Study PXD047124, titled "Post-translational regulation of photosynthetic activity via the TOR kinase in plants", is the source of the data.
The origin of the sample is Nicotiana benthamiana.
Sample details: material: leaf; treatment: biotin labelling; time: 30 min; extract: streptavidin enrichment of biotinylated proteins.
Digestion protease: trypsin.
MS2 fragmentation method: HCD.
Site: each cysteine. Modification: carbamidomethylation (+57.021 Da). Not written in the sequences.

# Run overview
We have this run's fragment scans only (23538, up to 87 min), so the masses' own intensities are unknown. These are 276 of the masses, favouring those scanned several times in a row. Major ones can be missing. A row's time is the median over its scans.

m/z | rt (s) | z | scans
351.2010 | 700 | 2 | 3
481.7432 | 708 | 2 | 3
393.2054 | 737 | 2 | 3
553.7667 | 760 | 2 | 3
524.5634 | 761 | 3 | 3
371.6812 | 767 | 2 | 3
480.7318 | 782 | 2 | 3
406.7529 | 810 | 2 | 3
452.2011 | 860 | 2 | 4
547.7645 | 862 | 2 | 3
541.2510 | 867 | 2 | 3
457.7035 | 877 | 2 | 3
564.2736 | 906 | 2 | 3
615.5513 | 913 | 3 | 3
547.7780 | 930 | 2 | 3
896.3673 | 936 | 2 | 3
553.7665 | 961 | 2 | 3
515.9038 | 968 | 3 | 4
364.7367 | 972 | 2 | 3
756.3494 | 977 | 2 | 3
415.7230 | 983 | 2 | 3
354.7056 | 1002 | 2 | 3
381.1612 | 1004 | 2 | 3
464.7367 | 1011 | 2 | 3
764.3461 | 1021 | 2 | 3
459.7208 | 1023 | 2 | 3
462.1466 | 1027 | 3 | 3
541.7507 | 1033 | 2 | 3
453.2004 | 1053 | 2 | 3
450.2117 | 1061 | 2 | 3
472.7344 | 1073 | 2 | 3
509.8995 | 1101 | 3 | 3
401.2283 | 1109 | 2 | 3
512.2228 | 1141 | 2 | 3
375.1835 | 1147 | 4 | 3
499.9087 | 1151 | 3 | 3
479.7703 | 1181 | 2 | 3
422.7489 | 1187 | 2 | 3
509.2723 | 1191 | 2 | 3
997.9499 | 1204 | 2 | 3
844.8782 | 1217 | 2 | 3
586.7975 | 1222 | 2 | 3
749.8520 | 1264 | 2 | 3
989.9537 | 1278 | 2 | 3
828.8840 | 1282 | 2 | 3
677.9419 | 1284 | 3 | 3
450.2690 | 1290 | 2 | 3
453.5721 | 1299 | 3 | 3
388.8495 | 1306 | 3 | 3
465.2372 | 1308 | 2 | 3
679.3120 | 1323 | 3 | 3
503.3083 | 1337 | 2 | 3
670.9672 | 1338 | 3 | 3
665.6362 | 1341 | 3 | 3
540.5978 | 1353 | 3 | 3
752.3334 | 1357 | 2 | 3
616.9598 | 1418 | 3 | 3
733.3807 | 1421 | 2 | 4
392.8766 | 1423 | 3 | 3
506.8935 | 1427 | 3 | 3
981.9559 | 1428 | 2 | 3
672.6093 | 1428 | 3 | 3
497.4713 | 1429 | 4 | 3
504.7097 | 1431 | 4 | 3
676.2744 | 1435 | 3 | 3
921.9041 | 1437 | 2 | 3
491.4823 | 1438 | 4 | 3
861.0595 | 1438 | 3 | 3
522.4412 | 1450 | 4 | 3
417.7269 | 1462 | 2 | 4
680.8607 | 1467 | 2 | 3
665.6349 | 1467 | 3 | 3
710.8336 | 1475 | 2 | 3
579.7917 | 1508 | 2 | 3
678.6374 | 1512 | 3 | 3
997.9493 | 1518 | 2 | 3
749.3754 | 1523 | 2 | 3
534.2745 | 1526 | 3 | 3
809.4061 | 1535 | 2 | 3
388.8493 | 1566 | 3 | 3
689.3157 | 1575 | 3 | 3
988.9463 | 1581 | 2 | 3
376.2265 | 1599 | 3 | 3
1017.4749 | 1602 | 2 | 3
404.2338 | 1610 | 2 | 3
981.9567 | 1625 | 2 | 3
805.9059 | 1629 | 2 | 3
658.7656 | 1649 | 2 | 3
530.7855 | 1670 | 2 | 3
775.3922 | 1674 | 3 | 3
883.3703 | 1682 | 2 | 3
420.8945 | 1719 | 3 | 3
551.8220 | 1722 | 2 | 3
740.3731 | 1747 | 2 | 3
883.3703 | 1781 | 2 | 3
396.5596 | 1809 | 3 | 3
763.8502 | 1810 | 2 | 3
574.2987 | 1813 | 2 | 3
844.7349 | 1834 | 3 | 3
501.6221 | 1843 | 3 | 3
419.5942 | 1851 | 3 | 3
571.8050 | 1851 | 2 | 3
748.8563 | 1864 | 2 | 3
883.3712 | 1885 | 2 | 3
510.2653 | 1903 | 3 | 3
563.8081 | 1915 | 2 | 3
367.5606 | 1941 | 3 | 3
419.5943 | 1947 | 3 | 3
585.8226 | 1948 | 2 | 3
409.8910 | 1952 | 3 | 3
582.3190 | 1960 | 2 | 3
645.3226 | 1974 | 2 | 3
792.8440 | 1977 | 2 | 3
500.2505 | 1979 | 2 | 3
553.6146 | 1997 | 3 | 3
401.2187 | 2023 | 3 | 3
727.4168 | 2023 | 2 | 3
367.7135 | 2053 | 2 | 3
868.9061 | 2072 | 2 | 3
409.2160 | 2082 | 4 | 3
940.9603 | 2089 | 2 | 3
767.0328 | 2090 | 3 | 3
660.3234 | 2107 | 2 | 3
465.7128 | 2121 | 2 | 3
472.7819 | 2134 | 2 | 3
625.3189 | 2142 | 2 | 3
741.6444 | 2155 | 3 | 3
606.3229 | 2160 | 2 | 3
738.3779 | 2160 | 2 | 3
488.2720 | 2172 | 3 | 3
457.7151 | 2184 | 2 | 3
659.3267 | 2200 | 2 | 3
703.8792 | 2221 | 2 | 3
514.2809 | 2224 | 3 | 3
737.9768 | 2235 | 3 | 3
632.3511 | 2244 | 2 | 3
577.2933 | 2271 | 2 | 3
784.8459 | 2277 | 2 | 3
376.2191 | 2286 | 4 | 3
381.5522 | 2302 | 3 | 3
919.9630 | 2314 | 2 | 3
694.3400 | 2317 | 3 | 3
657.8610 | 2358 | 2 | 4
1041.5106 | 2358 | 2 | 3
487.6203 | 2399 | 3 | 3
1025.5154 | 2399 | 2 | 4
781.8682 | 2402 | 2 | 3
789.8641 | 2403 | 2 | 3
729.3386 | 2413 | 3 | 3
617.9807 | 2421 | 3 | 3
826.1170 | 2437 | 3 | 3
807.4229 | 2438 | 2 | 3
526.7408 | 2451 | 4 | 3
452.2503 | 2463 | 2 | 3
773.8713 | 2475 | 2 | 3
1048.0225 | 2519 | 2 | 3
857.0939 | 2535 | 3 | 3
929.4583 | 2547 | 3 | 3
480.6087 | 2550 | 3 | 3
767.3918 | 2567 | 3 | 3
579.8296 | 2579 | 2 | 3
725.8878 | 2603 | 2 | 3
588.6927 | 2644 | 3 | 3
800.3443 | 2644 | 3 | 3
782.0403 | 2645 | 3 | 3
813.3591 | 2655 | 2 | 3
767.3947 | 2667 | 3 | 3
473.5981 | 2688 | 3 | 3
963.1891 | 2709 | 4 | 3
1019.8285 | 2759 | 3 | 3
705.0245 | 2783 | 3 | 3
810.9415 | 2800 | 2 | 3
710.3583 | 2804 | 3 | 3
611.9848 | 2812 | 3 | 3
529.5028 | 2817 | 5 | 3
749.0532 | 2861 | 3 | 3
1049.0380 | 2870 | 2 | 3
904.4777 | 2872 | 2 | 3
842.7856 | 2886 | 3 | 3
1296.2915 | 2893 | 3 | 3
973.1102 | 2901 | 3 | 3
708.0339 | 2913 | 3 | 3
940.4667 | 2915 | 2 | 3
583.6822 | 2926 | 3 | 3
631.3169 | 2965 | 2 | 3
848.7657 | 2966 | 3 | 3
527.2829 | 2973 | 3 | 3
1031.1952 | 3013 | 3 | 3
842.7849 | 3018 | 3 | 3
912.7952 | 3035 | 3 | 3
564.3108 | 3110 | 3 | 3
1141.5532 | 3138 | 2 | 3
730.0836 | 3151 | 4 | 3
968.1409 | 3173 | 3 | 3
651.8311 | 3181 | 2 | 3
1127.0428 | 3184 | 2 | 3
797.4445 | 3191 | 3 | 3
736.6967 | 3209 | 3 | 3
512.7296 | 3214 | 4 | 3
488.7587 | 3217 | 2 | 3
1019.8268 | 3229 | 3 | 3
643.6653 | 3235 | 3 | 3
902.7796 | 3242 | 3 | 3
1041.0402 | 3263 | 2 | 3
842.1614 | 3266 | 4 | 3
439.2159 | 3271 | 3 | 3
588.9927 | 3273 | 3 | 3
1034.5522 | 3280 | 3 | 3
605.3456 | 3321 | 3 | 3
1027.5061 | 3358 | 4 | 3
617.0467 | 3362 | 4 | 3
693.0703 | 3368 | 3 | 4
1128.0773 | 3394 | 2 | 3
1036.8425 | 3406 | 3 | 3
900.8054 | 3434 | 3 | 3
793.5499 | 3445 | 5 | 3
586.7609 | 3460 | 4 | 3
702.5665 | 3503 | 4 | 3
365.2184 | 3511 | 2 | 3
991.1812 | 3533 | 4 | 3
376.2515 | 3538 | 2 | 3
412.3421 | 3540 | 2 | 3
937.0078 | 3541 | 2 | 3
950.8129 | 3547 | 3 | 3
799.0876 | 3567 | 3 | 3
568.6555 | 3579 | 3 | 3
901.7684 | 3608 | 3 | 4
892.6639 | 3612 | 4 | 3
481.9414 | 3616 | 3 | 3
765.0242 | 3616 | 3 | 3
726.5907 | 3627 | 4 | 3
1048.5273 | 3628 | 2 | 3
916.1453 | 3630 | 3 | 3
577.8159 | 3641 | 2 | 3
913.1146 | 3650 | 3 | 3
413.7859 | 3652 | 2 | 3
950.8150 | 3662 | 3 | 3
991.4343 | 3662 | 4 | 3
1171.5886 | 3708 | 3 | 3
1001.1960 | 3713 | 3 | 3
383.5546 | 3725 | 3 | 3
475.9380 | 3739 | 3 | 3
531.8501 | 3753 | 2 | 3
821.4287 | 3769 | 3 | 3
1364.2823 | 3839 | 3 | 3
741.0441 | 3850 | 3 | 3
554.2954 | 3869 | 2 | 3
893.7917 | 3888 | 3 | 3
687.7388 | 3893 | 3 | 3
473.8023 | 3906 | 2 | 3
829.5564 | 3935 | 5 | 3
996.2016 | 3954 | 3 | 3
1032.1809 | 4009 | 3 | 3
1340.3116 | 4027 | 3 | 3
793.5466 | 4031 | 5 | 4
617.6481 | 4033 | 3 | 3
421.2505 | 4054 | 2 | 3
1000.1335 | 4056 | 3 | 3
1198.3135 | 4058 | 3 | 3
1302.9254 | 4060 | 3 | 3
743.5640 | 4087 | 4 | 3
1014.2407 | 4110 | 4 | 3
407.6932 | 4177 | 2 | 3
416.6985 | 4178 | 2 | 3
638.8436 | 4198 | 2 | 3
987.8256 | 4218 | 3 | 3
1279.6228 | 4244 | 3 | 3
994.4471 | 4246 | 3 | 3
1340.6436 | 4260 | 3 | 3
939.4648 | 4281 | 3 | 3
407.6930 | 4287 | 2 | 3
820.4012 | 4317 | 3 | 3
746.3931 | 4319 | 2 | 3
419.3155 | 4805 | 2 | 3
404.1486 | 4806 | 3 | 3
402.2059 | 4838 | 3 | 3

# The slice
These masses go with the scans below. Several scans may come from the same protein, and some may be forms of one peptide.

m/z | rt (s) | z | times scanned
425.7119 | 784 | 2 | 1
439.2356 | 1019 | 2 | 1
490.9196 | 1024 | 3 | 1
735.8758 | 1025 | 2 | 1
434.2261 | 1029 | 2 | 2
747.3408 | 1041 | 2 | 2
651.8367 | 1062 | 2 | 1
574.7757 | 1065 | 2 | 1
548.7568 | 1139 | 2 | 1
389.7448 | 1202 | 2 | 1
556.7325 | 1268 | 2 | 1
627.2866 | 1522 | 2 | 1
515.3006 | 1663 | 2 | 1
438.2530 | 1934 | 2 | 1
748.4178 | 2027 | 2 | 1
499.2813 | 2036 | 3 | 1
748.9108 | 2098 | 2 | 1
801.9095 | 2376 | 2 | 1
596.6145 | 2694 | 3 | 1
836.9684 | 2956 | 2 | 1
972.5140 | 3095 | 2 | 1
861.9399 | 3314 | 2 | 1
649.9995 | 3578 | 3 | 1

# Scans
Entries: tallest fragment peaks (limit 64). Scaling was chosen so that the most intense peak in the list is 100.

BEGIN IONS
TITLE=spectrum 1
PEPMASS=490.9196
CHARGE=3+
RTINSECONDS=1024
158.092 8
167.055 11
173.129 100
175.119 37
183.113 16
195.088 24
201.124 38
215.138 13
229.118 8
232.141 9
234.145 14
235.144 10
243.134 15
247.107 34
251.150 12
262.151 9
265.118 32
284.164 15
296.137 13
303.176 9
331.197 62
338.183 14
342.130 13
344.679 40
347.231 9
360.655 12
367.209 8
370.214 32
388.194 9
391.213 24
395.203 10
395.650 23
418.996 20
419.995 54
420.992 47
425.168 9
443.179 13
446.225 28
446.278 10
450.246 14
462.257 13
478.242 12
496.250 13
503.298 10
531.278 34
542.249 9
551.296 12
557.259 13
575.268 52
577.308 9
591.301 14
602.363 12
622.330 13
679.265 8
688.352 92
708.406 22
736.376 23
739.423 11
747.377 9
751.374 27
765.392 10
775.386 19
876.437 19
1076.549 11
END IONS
Peptide: TVGHTVTSPEDTVK, 99%
From: Phosphomannomutase (PMM, Q1W375, Nicotiana benthamiana)
Marked peaks:
ion	m/z
a2	173.129
b2-H2O	183.113
b2	201.124
internal GHT	296.137
internal HTV	338.183
internal PED	342.130
y6 2+	344.679
y3	347.231
a4	367.209
y7 2+	388.194
b4	395.203
internal PEDT	443.179
y4	462.257
b5-H2O	478.242
b5	496.250
internal PEDTV	542.249
b6-H2O	577.308
y5	591.301
y6	688.352
b8-H2O	765.392
y7	775.386
y8	876.437
y10	1076.549

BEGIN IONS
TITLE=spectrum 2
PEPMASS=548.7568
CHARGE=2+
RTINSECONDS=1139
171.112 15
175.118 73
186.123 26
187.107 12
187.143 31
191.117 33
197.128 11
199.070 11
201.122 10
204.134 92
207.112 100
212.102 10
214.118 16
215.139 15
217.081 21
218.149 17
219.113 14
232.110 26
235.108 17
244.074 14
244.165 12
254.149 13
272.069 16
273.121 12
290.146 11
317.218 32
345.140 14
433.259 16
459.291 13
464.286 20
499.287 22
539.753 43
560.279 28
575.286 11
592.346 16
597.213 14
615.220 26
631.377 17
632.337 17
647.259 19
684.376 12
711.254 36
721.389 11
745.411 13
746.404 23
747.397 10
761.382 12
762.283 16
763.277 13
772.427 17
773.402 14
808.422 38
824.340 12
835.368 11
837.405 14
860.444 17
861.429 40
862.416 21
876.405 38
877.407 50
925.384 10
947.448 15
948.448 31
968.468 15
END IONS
Peptide: QCSEQFLGK, 99%
From: Phosphomannomutase (PMM, Q1W375, Nicotiana benthamiana)
Marked peaks:
ion	m/z
y2-H2O	186.123
y2-NH3	187.107
y2	204.134
b2-NH3	272.069
y3	317.218
internal SEQ	345.140
y4	464.286
prec-H2O 2+	539.753
y5	592.346
b5-H2O	615.220
y6	721.389
b6-H2O	762.283
b6-NH3	763.277
y7	808.422

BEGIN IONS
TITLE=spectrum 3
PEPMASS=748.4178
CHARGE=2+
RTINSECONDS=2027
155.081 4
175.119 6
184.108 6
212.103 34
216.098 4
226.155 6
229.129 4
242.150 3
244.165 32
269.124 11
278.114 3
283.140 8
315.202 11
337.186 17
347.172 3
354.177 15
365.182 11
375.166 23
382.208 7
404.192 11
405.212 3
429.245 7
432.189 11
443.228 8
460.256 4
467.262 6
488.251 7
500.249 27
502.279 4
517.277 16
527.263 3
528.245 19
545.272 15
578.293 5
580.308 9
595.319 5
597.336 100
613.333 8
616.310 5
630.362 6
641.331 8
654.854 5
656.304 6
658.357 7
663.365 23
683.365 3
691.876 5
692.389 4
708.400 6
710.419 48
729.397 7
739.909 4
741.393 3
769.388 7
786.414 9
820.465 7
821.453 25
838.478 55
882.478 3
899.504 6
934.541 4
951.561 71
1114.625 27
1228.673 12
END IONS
Peptide: LGPNYLQLPANAPK, 99%
From: Catalase (cat1, L0SS91, Nicotiana tabacum)
Marked peaks:
ion	m/z
internal GP	155.081
internal PN-CO	184.108
internal PN	212.103
y2-H2O	226.155
internal LQ	242.150
y2	244.165
internal GPN	269.124
internal NY	278.114
internal PAN	283.140
y3	315.202
internal PANA	354.177
b4-NH3	365.182
internal PNY	375.166
b4	382.208
internal YLQ	405.212
y4	429.245
internal GPNY	432.189
internal PNYL	488.251
a5	517.277
b5-H2O	527.263
b5-NH3	528.245
b5	545.272
y6-NH3	580.308
y6	597.336
internal PNYLQ	616.310
a6	630.362
b6-NH3	641.331
y12-NH3 2+	654.854
b6	658.357
y12 2+	663.365
y13-NH3 2+	683.365
y13 2+	691.876
y7	710.419
internal PNYLQL	729.397
prec-NH3 2+	739.909
b7-NH3	769.388
b7	786.414
y8-NH3	821.453
y8	838.478
b8-NH3	882.478
b8	899.504
y9-NH3	934.541
y9	951.561
y10	1114.625
y11	1228.673

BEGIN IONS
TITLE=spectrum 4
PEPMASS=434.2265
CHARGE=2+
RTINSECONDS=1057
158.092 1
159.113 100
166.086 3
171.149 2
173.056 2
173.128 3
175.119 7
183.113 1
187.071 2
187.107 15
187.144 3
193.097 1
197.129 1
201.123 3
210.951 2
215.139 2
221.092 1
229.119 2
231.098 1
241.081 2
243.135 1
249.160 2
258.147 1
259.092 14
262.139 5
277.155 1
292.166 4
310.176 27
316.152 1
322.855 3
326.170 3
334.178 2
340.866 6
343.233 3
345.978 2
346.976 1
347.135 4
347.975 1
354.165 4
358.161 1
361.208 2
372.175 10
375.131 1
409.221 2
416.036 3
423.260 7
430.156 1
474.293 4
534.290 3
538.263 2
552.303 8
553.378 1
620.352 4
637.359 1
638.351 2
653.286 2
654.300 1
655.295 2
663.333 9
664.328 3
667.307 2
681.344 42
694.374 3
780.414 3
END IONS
Peptide: SVEEIYK, 99%
From: Glutamate--glyoxylate aminotransferase 2 (LOC104216677, A0A1U7VJI5, Nicotiana sylvestris)
Marked peaks:
ion	m/z
a2	159.113
b2	187.107
internal VE-CO	201.123
internal EI-CO	215.139
internal VE	229.119
internal EE-CO	231.098
internal EE-H2O	241.081
internal EI	243.135
internal IY-CO	249.160
internal EE	259.092
internal IY	277.155
y2-H2O	292.166
y2	310.176
b3	316.152
internal EEI-H2O	354.165
internal VEE	358.161
internal EEI	372.175
y3	423.260
y4-H2O	534.290
y4	552.303
y5-H2O	663.333
y5	681.344
y6	780.414

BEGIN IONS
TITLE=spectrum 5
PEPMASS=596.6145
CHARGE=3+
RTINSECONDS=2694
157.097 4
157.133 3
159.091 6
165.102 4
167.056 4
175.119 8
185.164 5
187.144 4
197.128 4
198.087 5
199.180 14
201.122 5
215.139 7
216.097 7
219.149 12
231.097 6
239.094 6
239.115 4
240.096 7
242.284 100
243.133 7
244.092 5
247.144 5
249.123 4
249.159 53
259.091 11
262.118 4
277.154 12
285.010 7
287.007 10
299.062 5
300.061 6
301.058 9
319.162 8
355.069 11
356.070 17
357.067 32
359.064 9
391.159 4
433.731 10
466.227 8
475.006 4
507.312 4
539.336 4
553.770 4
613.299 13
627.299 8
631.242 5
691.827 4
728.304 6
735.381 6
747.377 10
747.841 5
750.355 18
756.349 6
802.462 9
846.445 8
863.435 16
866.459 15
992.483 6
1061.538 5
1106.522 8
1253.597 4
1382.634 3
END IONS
Peptide: YLEEFNEIHFFGDK, 99%
From: Phosphomannomutase (PMM, Q1W375, Nicotiana benthamiana)
Marked peaks:
ion	m/z
a2	249.159
b2	277.154
y3	319.162
internal EFN	391.159
y4	466.227
y9 2+	553.770
y5	613.299
y10 2+	627.299
y11 2+	691.827
y12-NH3 2+	747.841
y6	750.355
y12 2+	756.349
y7	863.435
y8	992.483
y9	1106.522
y10	1253.597
y11	1382.634

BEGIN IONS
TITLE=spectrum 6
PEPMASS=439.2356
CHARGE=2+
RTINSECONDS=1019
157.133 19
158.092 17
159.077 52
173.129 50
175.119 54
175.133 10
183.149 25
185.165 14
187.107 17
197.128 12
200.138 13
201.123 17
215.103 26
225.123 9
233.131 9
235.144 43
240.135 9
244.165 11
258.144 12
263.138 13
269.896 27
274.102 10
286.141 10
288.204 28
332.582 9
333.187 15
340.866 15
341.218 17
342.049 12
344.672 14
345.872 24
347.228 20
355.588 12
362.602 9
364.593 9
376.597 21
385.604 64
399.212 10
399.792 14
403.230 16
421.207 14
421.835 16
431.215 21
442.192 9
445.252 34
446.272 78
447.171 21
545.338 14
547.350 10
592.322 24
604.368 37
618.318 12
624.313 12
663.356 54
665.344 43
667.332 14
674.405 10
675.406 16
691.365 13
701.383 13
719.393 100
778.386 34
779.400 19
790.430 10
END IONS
Peptide: SADGSLSLK, 99%
From: Glutathione reductase, chloroplastic (GOR, P80461, Nicotiana tabacum)
Marked peaks:
ion	m/z
b2	159.077
b3	274.102
y3	347.228
y5	547.350
y6	604.368
y7-H2O	701.383
y7	719.393
y8	790.430

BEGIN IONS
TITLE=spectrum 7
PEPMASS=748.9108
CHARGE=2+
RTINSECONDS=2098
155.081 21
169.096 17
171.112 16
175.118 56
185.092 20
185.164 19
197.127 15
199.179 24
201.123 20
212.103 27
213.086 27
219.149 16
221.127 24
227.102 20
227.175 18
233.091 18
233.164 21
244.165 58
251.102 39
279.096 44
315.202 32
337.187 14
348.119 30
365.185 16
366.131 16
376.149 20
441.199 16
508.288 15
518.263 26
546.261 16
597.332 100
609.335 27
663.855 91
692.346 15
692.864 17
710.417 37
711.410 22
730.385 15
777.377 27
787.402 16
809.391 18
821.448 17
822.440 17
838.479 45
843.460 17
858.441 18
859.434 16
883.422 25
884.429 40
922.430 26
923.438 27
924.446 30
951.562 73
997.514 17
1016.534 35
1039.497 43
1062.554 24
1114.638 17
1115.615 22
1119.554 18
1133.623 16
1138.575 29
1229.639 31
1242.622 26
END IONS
Against scan 3, the neutral mass is about 0.99 Da heavier. Recurring here: that scan's y2, y3, y6, y7, y8, y9 and y10. Moved by the same mass, divided by the ion's charge: scan 3's b5 to 546.261, b7 to 787.402, y11 to 1229.639, y12 2+ to 663.855.
Peptide: LGPN(deam)YLQLPANAPK, 95%
From: Catalase (cat1, L0SS91, Nicotiana tabacum)
Marked peaks:
ion	m/z
b2	171.112
y2	244.165
y3	315.202
b4-H2O	365.185
internal PN(deam)Y	376.149
a5	518.263
b5	546.261
y6	597.332
y12 2+	663.855
y7	710.417
b7	787.402
y8-NH3	821.448
y8	838.479
y9	951.562
y10	1114.638
y11	1229.639

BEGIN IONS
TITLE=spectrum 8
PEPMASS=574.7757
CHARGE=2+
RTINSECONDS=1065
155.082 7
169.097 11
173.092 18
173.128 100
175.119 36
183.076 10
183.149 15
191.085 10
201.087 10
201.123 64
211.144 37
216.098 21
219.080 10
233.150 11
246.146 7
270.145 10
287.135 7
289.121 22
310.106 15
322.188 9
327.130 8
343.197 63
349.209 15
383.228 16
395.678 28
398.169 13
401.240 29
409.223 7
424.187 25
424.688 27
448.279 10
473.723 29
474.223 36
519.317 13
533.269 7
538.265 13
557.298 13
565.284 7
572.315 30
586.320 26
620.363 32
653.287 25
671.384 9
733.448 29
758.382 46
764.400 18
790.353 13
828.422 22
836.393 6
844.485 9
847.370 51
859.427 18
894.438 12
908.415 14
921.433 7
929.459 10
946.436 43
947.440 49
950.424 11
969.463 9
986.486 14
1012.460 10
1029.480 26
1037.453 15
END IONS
Peptide: SMEEVPVNSR as its M+1 isotope, 45%
From: Uncharacterized protein LOC104249090 (LOC104249090, A0A1U7YX75, Nicotiana sylvestris), if the peptide is right
Marked peaks:
ion	m/z
y1	175.119
a2	191.085
b2	219.080
y5	572.315
y6	671.384
y8	929.459

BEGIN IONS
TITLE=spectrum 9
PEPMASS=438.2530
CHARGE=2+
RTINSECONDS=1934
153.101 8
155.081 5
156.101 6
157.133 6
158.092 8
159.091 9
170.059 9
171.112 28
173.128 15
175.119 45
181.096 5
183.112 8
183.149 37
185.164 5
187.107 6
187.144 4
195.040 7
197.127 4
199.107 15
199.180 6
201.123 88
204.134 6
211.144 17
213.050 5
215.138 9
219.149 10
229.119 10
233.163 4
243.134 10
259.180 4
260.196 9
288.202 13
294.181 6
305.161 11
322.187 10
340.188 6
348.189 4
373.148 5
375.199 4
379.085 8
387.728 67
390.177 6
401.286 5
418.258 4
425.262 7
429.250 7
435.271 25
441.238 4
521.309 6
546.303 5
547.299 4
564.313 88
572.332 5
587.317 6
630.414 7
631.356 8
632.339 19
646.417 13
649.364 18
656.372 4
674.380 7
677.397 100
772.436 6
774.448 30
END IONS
Peptide: TPLEIFR, 99%
From: a variant or close relative of Uncharacterized protein LOC104249090 (LOC104249090, A0A1U7YX75, Nicotiana sylvestris)
Marked peaks:
ion	m/z
y1-NH3	158.092
a2	171.112
y1	175.119
b2-H2O	181.096
internal PL-CO	183.149
b2	199.107
internal PL	211.144
internal LE-CO	215.138
internal LE	243.134
b3-H2O	294.181
y2-NH3	305.161
y2	322.187
internal PLE	340.188
y6 2+	387.728
prec-H2O 2+	429.250
y3	435.271
b4	441.238
y4-H2O	546.303
y4	564.313
y5	677.397
y6	774.448

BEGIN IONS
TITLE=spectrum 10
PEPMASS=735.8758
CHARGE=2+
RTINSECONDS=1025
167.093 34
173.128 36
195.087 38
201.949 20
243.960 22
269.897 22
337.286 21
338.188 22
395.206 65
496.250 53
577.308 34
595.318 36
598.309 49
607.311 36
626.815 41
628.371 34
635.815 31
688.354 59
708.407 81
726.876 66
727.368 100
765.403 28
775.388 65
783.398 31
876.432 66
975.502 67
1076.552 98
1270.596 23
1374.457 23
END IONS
Same neutral mass as scan 1, in a different charge state and at about the same time. The peaks in common include that scan's b4, b5, y6, y7, y8 and y10.
Peptide: TVGHTVTSPEDTVK, 99%
From: Phosphomannomutase (PMM, Q1W375, Nicotiana benthamiana)
Marked peaks:
ion	m/z
internal GH-CO	167.093
a2	173.128
internal GH	195.087
b4	395.206
b5	496.250
b6-H2O	577.308
b6	595.318
y11-H2O 2+	598.309
y11 2+	607.311
y12-H2O 2+	626.815
y12 2+	635.815
y6	688.354
prec-H2O 2+	726.876
prec-NH3 2+	727.368
b8-H2O	765.403
y7	775.388
b8	783.398
y8	876.432
y9	975.502
y10	1076.552

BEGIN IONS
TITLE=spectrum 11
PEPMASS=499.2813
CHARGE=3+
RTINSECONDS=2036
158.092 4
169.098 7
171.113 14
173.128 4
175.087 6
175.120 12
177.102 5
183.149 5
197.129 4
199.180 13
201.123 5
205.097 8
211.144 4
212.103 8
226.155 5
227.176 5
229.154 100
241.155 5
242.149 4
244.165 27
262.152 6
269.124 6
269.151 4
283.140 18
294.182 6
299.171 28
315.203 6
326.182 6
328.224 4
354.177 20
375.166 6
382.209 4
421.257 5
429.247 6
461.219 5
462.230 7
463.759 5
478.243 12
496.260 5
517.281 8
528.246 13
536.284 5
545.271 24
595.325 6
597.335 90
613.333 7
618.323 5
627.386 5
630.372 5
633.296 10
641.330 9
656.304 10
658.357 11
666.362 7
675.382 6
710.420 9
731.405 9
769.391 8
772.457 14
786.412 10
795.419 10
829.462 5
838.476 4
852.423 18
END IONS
The same neutral mass as scan 3, in a different charge state and at about the same time. Shared peaks include that scan's b6, b7, y2, y3, y4, y6, y7 and y8.
Peptide: LGPNYLQLPANAPK, 99%
From: Catalase (cat1, L0SS91, Nicotiana tabacum)
Marked peaks:
ion	m/z
b2	171.113
y2-H2O	226.155
y2	244.165
internal GPN	269.124
internal PAN	283.140
y6 2+	299.171
y3	315.203
internal PANA	354.177
internal PNY	375.166
b4	382.209
y4	429.247
a5	517.281
b5-NH3	528.246
b5	545.271
y6	597.335
b6-NH3	641.330
b6	658.357
y7	710.420
b7-NH3	769.391
b7	786.412
y8	838.476

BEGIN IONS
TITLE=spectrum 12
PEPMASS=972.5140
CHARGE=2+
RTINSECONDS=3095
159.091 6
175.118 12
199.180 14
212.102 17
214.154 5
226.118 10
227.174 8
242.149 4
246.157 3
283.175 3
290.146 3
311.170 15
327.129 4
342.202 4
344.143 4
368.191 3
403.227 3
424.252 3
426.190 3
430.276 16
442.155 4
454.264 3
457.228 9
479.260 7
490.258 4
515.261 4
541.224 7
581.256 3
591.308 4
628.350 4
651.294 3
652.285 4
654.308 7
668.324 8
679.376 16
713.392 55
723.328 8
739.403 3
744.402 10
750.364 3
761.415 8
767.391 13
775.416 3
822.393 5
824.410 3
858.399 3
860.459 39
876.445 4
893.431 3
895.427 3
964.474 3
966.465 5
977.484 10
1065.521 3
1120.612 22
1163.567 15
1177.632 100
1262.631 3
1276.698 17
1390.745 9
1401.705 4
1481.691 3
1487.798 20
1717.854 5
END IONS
Peptide: LLDDPNVGFLFPADAIAR, 99%
From: Glutamate--glyoxylate aminotransferase 2 (LOC104216677, A0A1U7VJI5, Nicotiana sylvestris)
Marked peaks:
ion	m/z
y1	175.118
a2	199.180
internal PN	212.102
b2	227.174
y2	246.157
internal PNV	311.170
internal DPN	327.129
b3	342.202
internal LDD	344.143
internal PNVG	368.191
y4	430.276
internal DDPN	442.155
b4	457.228
internal PNVGF	515.261
b6-NH3	651.294
b6	668.324
y7	713.392
y14 2+	744.402
b7-NH3	750.364
b7	767.391
b8	824.410
y8	860.459
y10	1120.612
y11	1177.632
y12	1276.698
y13	1390.745
y14	1487.798
y16	1717.854

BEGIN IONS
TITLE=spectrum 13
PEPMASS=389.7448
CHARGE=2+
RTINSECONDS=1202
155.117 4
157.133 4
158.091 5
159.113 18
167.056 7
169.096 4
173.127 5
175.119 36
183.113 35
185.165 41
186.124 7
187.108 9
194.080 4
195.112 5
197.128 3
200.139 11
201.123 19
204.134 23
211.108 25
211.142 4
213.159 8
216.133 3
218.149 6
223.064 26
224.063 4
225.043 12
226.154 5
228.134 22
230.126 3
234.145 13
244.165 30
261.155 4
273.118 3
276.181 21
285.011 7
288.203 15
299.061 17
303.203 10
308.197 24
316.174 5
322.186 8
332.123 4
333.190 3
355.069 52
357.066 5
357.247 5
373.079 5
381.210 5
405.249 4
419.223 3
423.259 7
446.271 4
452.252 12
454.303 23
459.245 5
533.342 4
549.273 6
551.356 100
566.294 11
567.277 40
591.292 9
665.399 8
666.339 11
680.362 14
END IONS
Peptide: LNPPLPK, 98%
From: Acyltransferase GLAUCE-like (LOC107825023, A0A1S4D1T0, Nicotiana tabacum)
Marked peaks:
ion	m/z
a2	200.139
b2-NH3	211.108
y2-H2O	226.154
b2	228.134
y2	244.165
y5 2+	276.181
internal PPL	308.197
y3	357.247
internal PPLP	405.249
y4	454.303
y5	551.356
y6	665.399

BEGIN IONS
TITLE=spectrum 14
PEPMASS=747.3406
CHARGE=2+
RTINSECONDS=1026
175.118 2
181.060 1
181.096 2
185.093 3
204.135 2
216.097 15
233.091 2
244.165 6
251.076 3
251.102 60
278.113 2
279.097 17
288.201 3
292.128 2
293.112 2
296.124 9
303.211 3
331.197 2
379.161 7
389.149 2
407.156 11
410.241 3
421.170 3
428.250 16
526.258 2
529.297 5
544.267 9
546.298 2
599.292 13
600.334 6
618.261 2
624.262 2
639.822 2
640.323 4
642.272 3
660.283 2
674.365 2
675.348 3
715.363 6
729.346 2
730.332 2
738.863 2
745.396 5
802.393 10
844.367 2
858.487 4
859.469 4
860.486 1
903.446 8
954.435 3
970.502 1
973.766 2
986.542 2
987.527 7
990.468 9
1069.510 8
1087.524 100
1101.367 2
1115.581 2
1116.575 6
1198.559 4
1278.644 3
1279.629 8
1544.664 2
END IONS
Peptide: DYQPSTSDATPSPK, 99%
From: Acetyltransferase component of pyruvate dehydrogenase complex (LOC104241914, A0A1U7Y7F0, Nicotiana sylvestris)
Marked peaks:
ion	m/z
internal PS	185.093
y2	244.165
a2	251.102
b2	279.097
internal YQ	292.128
y3	331.197
a3	379.161
b3-H2O	389.149
b3	407.156
y4-H2O	410.241
y4	428.250
y5	529.297
y11 2+	544.267
y12-H2O 2+	599.292
y6	600.334
y7	715.363
y8	802.393
y9	903.446
y10	990.468
y11-H2O	1069.510
y11	1087.524
y12-NH3	1198.559
Likely interfering peptide: SQYEQLAEQNRK, 2+, precursor 747.37. Ions: b2 216.097, y2 303.211, y6 745.396, y8 986.542, y9 1115.581, y10 1278.644

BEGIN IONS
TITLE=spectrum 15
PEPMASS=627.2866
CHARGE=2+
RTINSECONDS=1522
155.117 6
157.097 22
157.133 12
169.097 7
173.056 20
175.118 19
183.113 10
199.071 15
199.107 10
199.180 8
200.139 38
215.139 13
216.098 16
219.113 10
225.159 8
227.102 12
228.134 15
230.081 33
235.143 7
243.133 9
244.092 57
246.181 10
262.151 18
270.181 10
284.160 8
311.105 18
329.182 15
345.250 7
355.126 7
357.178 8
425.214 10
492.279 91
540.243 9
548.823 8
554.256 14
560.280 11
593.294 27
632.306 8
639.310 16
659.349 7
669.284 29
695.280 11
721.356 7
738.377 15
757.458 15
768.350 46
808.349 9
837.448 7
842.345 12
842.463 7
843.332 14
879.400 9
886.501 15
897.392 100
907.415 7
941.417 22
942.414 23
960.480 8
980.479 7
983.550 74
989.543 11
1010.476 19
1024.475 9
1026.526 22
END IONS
Peptide: N(deam)GAIEVDEYSR, 98%
From: Glutathione reductase, chloroplastic (GOR, P80461, Nicotiana tabacum)
Marked peaks:
ion	m/z
b2	173.056
y1	175.118
a3	216.098
b3	244.092
y2	262.151
a4	329.182
b4	357.178
y3	425.214
y4	554.256
y5	669.284
y6	768.350
y7	897.392
y8	1010.476

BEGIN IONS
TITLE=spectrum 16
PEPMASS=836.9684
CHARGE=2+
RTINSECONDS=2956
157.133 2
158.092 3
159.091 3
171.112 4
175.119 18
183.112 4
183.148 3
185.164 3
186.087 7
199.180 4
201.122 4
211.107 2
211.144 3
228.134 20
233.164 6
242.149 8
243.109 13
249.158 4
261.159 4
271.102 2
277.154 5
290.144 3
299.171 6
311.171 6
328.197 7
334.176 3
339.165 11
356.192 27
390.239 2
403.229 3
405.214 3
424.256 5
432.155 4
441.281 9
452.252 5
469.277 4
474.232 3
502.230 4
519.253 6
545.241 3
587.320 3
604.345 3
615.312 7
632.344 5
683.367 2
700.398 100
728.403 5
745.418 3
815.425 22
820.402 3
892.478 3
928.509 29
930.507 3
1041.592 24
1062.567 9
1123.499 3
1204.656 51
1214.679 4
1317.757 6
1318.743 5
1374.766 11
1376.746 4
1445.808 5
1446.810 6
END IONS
Peptide: INAGIYLLDPSILDR, 98%
From: mannose-1-phosphate guanylyltransferase (LOC104211857, A0A1U7UTA8, Nicotiana sylvestris)
Marked peaks:
ion	m/z
y1-NH3	158.092
internal GI	171.112
y1	175.119
internal SI-H2O	183.112
internal NA	186.087
internal SI	201.122
b2-NH3	211.107
b2	228.134
internal AGI	242.149
internal NAG	243.109
internal IY-CO	249.158
internal IY	277.154
y2	290.144
b3	299.171
a4	328.197
internal GIY	334.176
b4-NH3	339.165
b4	356.192
internal IYL	390.239
y3	403.229
internal AGIY	405.214
a5	441.281
b5-NH3	452.252
b5	469.277
a6	604.345
b6-NH3	615.312
b6	632.344
y6-NH3	683.367
y6	700.398
b7-NH3	728.403
b7	745.418
y7	815.425
y8	928.509
y9	1041.592
y10	1204.656
y12	1374.766
y13	1445.808
y13 13C	1446.810

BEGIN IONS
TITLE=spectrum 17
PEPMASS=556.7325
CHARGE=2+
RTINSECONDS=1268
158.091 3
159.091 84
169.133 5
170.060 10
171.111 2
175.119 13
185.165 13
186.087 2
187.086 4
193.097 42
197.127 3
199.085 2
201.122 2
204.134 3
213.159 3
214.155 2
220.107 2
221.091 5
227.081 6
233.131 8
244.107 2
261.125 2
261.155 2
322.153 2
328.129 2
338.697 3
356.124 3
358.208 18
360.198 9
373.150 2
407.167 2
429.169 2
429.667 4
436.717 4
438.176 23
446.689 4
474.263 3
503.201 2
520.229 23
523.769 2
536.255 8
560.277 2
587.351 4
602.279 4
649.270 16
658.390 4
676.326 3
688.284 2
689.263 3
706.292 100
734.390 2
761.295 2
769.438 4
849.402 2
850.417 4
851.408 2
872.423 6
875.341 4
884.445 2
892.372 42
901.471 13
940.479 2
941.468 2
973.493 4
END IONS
Peptide: GYWGECGQR, 99%
From: Glutamate--glyoxylate aminotransferase 2 (LOC104216677, A0A1U7VJI5, Nicotiana sylvestris)
Marked peaks:
ion	m/z
y1-NH3	158.091
imm W	159.091
y1	175.119
internal GQ	186.087
a2	193.097
b2	221.091
internal WG	244.107
y3	360.198
internal WGE	373.150
b3	407.167
y7-NH3 2+	438.176
y7 2+	446.689
y4-NH3	503.201
y4	520.229
y5	649.270
y6-H2O	688.284
y6-NH3	689.263
y6	706.292
y7-NH3	875.341
y7	892.372
Likely interfering peptide: LVDQALGNGVK, 2+, precursor 557.32. Ions: b2 213.159, y5 474.263, y6 587.351, y7 658.390, y9 901.471

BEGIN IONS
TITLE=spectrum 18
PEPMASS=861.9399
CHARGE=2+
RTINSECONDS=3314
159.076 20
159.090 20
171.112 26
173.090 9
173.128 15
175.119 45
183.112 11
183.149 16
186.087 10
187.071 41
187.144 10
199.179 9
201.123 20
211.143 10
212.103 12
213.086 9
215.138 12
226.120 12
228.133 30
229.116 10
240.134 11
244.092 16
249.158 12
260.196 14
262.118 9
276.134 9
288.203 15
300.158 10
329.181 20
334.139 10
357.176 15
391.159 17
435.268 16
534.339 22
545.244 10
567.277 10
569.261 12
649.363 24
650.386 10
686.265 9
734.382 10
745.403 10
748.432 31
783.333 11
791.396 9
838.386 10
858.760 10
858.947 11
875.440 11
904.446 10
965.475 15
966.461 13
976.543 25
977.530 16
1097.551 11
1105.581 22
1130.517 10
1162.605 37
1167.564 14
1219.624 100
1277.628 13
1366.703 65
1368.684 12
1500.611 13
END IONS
Peptide: GIGEFGGEDLVDVFLR, 99%
From: Premnaspirodiene oxygenase-like (LOC107811594, A0A1S4BT29, Nicotiana tabacum)
Marked peaks:
ion	m/z
internal GE-CO	159.076
b2	171.112
y1	175.119
internal GE	187.071
internal DL-CO	201.123
b3	228.133
internal DL	229.116
internal GGE	244.092
internal FGG	262.118
y2	288.203
a4	329.181
internal GEF	334.139
b4	357.176
internal GEFG	391.159
y3	435.268
y4	534.339
y5	649.363
y6	748.432
y8	976.543
y9	1105.581
y10	1162.605
y11	1219.624
y12	1366.703

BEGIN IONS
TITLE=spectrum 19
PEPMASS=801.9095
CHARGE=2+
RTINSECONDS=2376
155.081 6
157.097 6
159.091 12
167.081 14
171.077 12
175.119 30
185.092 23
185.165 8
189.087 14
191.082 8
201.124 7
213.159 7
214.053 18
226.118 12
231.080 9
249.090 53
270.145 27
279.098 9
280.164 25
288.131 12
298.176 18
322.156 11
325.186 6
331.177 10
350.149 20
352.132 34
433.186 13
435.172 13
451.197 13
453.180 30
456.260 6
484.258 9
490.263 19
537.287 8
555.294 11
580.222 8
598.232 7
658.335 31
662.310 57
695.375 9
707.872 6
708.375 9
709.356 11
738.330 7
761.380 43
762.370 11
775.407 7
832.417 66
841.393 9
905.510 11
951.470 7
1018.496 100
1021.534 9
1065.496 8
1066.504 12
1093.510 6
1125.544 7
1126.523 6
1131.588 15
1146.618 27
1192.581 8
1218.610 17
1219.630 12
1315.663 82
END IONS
Peptide: TSVPSIWAVGDVTDR, 99%
From: Glutathione reductase, chloroplastic (GOR, P80461, Nicotiana tabacum)
Marked peaks:
ion	m/z
internal VG	157.097
imm W	159.091
internal PS-H2O	167.081
b2-H2O	171.077
y1	175.119
internal PS	185.092
b2	189.087
internal SI	201.124
b3-H2O	270.145
internal PSI-H2O	280.164
internal PSI	298.176
internal PSIW	484.258
y4	490.263
internal PSIWA	555.294
y12 2+	658.335
y6	662.310
y13 2+	707.872
y13 2+ 13C	708.375
y7	761.380
y8	832.417
y9	1018.496
y10	1131.588
y11	1218.610
y12	1315.663

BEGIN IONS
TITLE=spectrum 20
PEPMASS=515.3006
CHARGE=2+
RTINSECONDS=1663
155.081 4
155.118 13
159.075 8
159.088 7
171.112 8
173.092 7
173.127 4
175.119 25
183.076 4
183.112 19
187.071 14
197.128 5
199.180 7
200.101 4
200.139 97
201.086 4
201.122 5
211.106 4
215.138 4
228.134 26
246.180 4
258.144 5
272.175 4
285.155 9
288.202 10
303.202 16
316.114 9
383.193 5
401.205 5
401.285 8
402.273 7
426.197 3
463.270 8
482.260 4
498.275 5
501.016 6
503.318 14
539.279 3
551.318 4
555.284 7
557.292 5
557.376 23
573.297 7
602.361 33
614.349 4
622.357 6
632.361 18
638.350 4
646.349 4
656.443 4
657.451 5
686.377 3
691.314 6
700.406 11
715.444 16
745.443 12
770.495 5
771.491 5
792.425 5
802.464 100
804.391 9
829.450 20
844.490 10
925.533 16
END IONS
Peptide: NLGLETVGVK, 99%
From: Glutathione reductase, chloroplastic (GOR, P80461, Nicotiana tabacum)
Marked peaks:
ion	m/z
internal LG	171.112
internal TV-CO	173.127
internal TV-H2O	183.112
a2	200.139
internal TV	201.122
b2-NH3	211.106
b2	228.134
y2	246.180
internal TVG	258.144
b3	285.155
y3	303.202
y4	402.273
y5	503.318
y6-H2O	614.349
y6	632.361
y7	745.443
y8	802.464
Likely interfering peptide: ADEISNIIR, 2+, precursor 515.78. Ions: y1 175.119, b2 187.071, y2 288.202, b3 316.114, y3 401.285, y5 602.361, y6 715.444, y7 844.490

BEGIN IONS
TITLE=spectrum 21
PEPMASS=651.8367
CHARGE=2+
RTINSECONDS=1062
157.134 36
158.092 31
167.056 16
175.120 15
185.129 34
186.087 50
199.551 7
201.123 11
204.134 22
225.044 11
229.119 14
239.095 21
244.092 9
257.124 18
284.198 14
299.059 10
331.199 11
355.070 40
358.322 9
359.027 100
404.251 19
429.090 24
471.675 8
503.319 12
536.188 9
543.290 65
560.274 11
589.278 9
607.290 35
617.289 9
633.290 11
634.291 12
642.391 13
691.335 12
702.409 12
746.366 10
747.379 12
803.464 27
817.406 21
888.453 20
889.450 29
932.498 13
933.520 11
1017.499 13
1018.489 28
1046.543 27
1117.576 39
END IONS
Peptide: NAANETAQVSIGK, 99%
From: Eukaryotic translation initiation factor 4E-1 (eIF4E, A0A075QQ08, Nicotiana tabacum)
Marked peaks:
ion	m/z
a2	158.092
b2	186.087
y2	204.134
b3	257.124
y4	404.251
y5	503.319
y7	702.409
y8	803.464
y9	932.498
y10	1046.543
y11	1117.576

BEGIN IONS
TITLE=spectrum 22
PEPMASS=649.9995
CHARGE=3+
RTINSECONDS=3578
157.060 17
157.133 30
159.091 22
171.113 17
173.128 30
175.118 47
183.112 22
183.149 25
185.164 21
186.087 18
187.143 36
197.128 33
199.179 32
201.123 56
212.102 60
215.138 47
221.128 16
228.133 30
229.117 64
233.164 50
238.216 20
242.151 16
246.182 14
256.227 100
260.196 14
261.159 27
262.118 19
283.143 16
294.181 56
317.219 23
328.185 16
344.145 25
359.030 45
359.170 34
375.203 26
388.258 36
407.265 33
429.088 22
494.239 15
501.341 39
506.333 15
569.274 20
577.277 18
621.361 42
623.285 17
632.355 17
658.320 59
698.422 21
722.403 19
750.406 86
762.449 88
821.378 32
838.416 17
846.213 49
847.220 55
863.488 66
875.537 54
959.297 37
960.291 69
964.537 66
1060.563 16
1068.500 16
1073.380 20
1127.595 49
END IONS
Peptide: LDAPNFYYTLEDVLFK, 99%
From: 3-oxo-Delta(4,5)-steroid 5-beta-reductase-like (LOC104221872, A0A1U7W281, Nicotiana sylvestris)
Marked peaks:
ion	m/z
a2	201.123
b2	229.117
internal APN	283.143
y2	294.181
internal DVL	328.185
internal EDV	344.145
internal PNF	359.170
y3	407.265
y4	506.333
y5	621.361
b6	658.320
y6	750.406
b7	821.378
y7	863.488
y8	964.537
y9	1127.595

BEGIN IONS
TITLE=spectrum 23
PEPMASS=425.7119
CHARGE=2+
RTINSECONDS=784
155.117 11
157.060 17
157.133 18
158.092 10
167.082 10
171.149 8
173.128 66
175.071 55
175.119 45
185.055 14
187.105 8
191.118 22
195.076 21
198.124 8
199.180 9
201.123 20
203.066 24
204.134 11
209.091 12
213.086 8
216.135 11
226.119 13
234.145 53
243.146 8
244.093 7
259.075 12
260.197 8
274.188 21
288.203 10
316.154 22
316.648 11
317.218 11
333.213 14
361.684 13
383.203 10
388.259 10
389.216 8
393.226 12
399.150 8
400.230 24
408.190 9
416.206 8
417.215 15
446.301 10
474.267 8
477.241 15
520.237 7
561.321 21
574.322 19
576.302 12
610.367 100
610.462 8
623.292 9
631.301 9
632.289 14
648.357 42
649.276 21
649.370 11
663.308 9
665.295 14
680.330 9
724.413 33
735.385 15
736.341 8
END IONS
Peptide: DSSDLVSK, 99%
From: T-complex protein 1 subunit alpha (LOC104209973, A0A1U7US57, Nicotiana sylvestris)
Marked peaks:
ion	m/z
a2	175.071
b2-H2O	185.055
b2	203.066
y2-H2O	216.135
y2	234.145
y3	333.213
y4	446.301
y5	561.321
y6	648.357
y7	735.385

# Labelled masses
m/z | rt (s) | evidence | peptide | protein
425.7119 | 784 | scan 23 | DSSDLVSK | T-complex protein 1 subunit alpha (A0A1U7US57)
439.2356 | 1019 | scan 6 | SADGSLSLK | GOR
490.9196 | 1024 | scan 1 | TVGHTVTSPEDTVK | PMM
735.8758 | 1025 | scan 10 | TVGHTVTSPEDTVK | PMM
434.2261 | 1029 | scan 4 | SVEEIYK | Glutamate--glyoxylate aminotransferase 2 (A0A1U7VJI5)
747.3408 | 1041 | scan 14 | DYQPSTSDATPSPK | Acetyltransferase component of pyruvate dehydrogenase complex (A0A1U7Y7F0)
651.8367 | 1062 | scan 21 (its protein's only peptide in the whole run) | NAANETAQVSIGK | eIF4E (rests on one peptide)
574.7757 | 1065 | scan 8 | SMEEVPVNSR as its M+1 isotope (only a guess) | Uncharacterized protein LOC104249090 (A0A1U7YX75), if the peptide is right
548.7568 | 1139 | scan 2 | QCSEQFLGK | PMM
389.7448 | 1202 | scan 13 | LNPPLPK | Acyltransferase GLAUCE-like (A0A1S4D1T0)
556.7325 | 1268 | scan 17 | GYWGECGQR | Glutamate--glyoxylate aminotransferase 2 (A0A1U7VJI5)
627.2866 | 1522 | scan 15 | N(deam)GAIEVDEYSR | GOR
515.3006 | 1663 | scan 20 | NLGLETVGVK | GOR
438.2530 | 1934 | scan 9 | TPLEIFR | a variant or close relative of Uncharacterized protein LOC104249090 (A0A1U7YX75)
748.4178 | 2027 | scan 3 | LGPNYLQLPANAPK | cat1
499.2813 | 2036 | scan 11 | LGPNYLQLPANAPK | cat1
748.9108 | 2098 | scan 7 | LGPN(deam)YLQLPANAPK | cat1
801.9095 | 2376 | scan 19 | TSVPSIWAVGDVTDR | GOR
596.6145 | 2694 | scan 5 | YLEEFNEIHFFGDK | PMM
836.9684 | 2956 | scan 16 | INAGIYLLDPSILDR | mannose-1-phosphate guanylyltransferase (A0A1U7UTA8)
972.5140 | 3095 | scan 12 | LLDDPNVGFLFPADAIAR | Glutamate--glyoxylate aminotransferase 2 (A0A1U7VJI5)
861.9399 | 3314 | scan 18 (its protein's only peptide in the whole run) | GIGEFGGEDLVDVFLR | Premnaspirodiene oxygenase-like (A0A1S4BT29) (rests on one peptide)
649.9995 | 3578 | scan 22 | LDAPNFYYTLEDVLFK | 3-oxo-Delta(4,5)-steroid 5-beta-reductase-like (A0A1U7W281)

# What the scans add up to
- Scans 1, 2, 5 and 10: 3 peptides of Phosphomannomutase (PMM, Q1W375, Nicotiana benthamiana). These scans cover residues 196-209 and 225-247 of its 252 residues.
- Scans 4, 12 and 17: 3 peptides of Glutamate--glyoxylate aminotransferase 2 (LOC104216677, A0A1U7VJI5, Nicotiana sylvestris). These scans cover residues 71-88, 292-300 and 313-319 of its 481 residues.
- Scans 6, 15, 19 and 20: 4 peptides of Glutathione reductase, chloroplastic (GOR, P80461, Nicotiana tabacum). These scans cover residues 322-330, 354-363 and 367-392 of its 557 residues.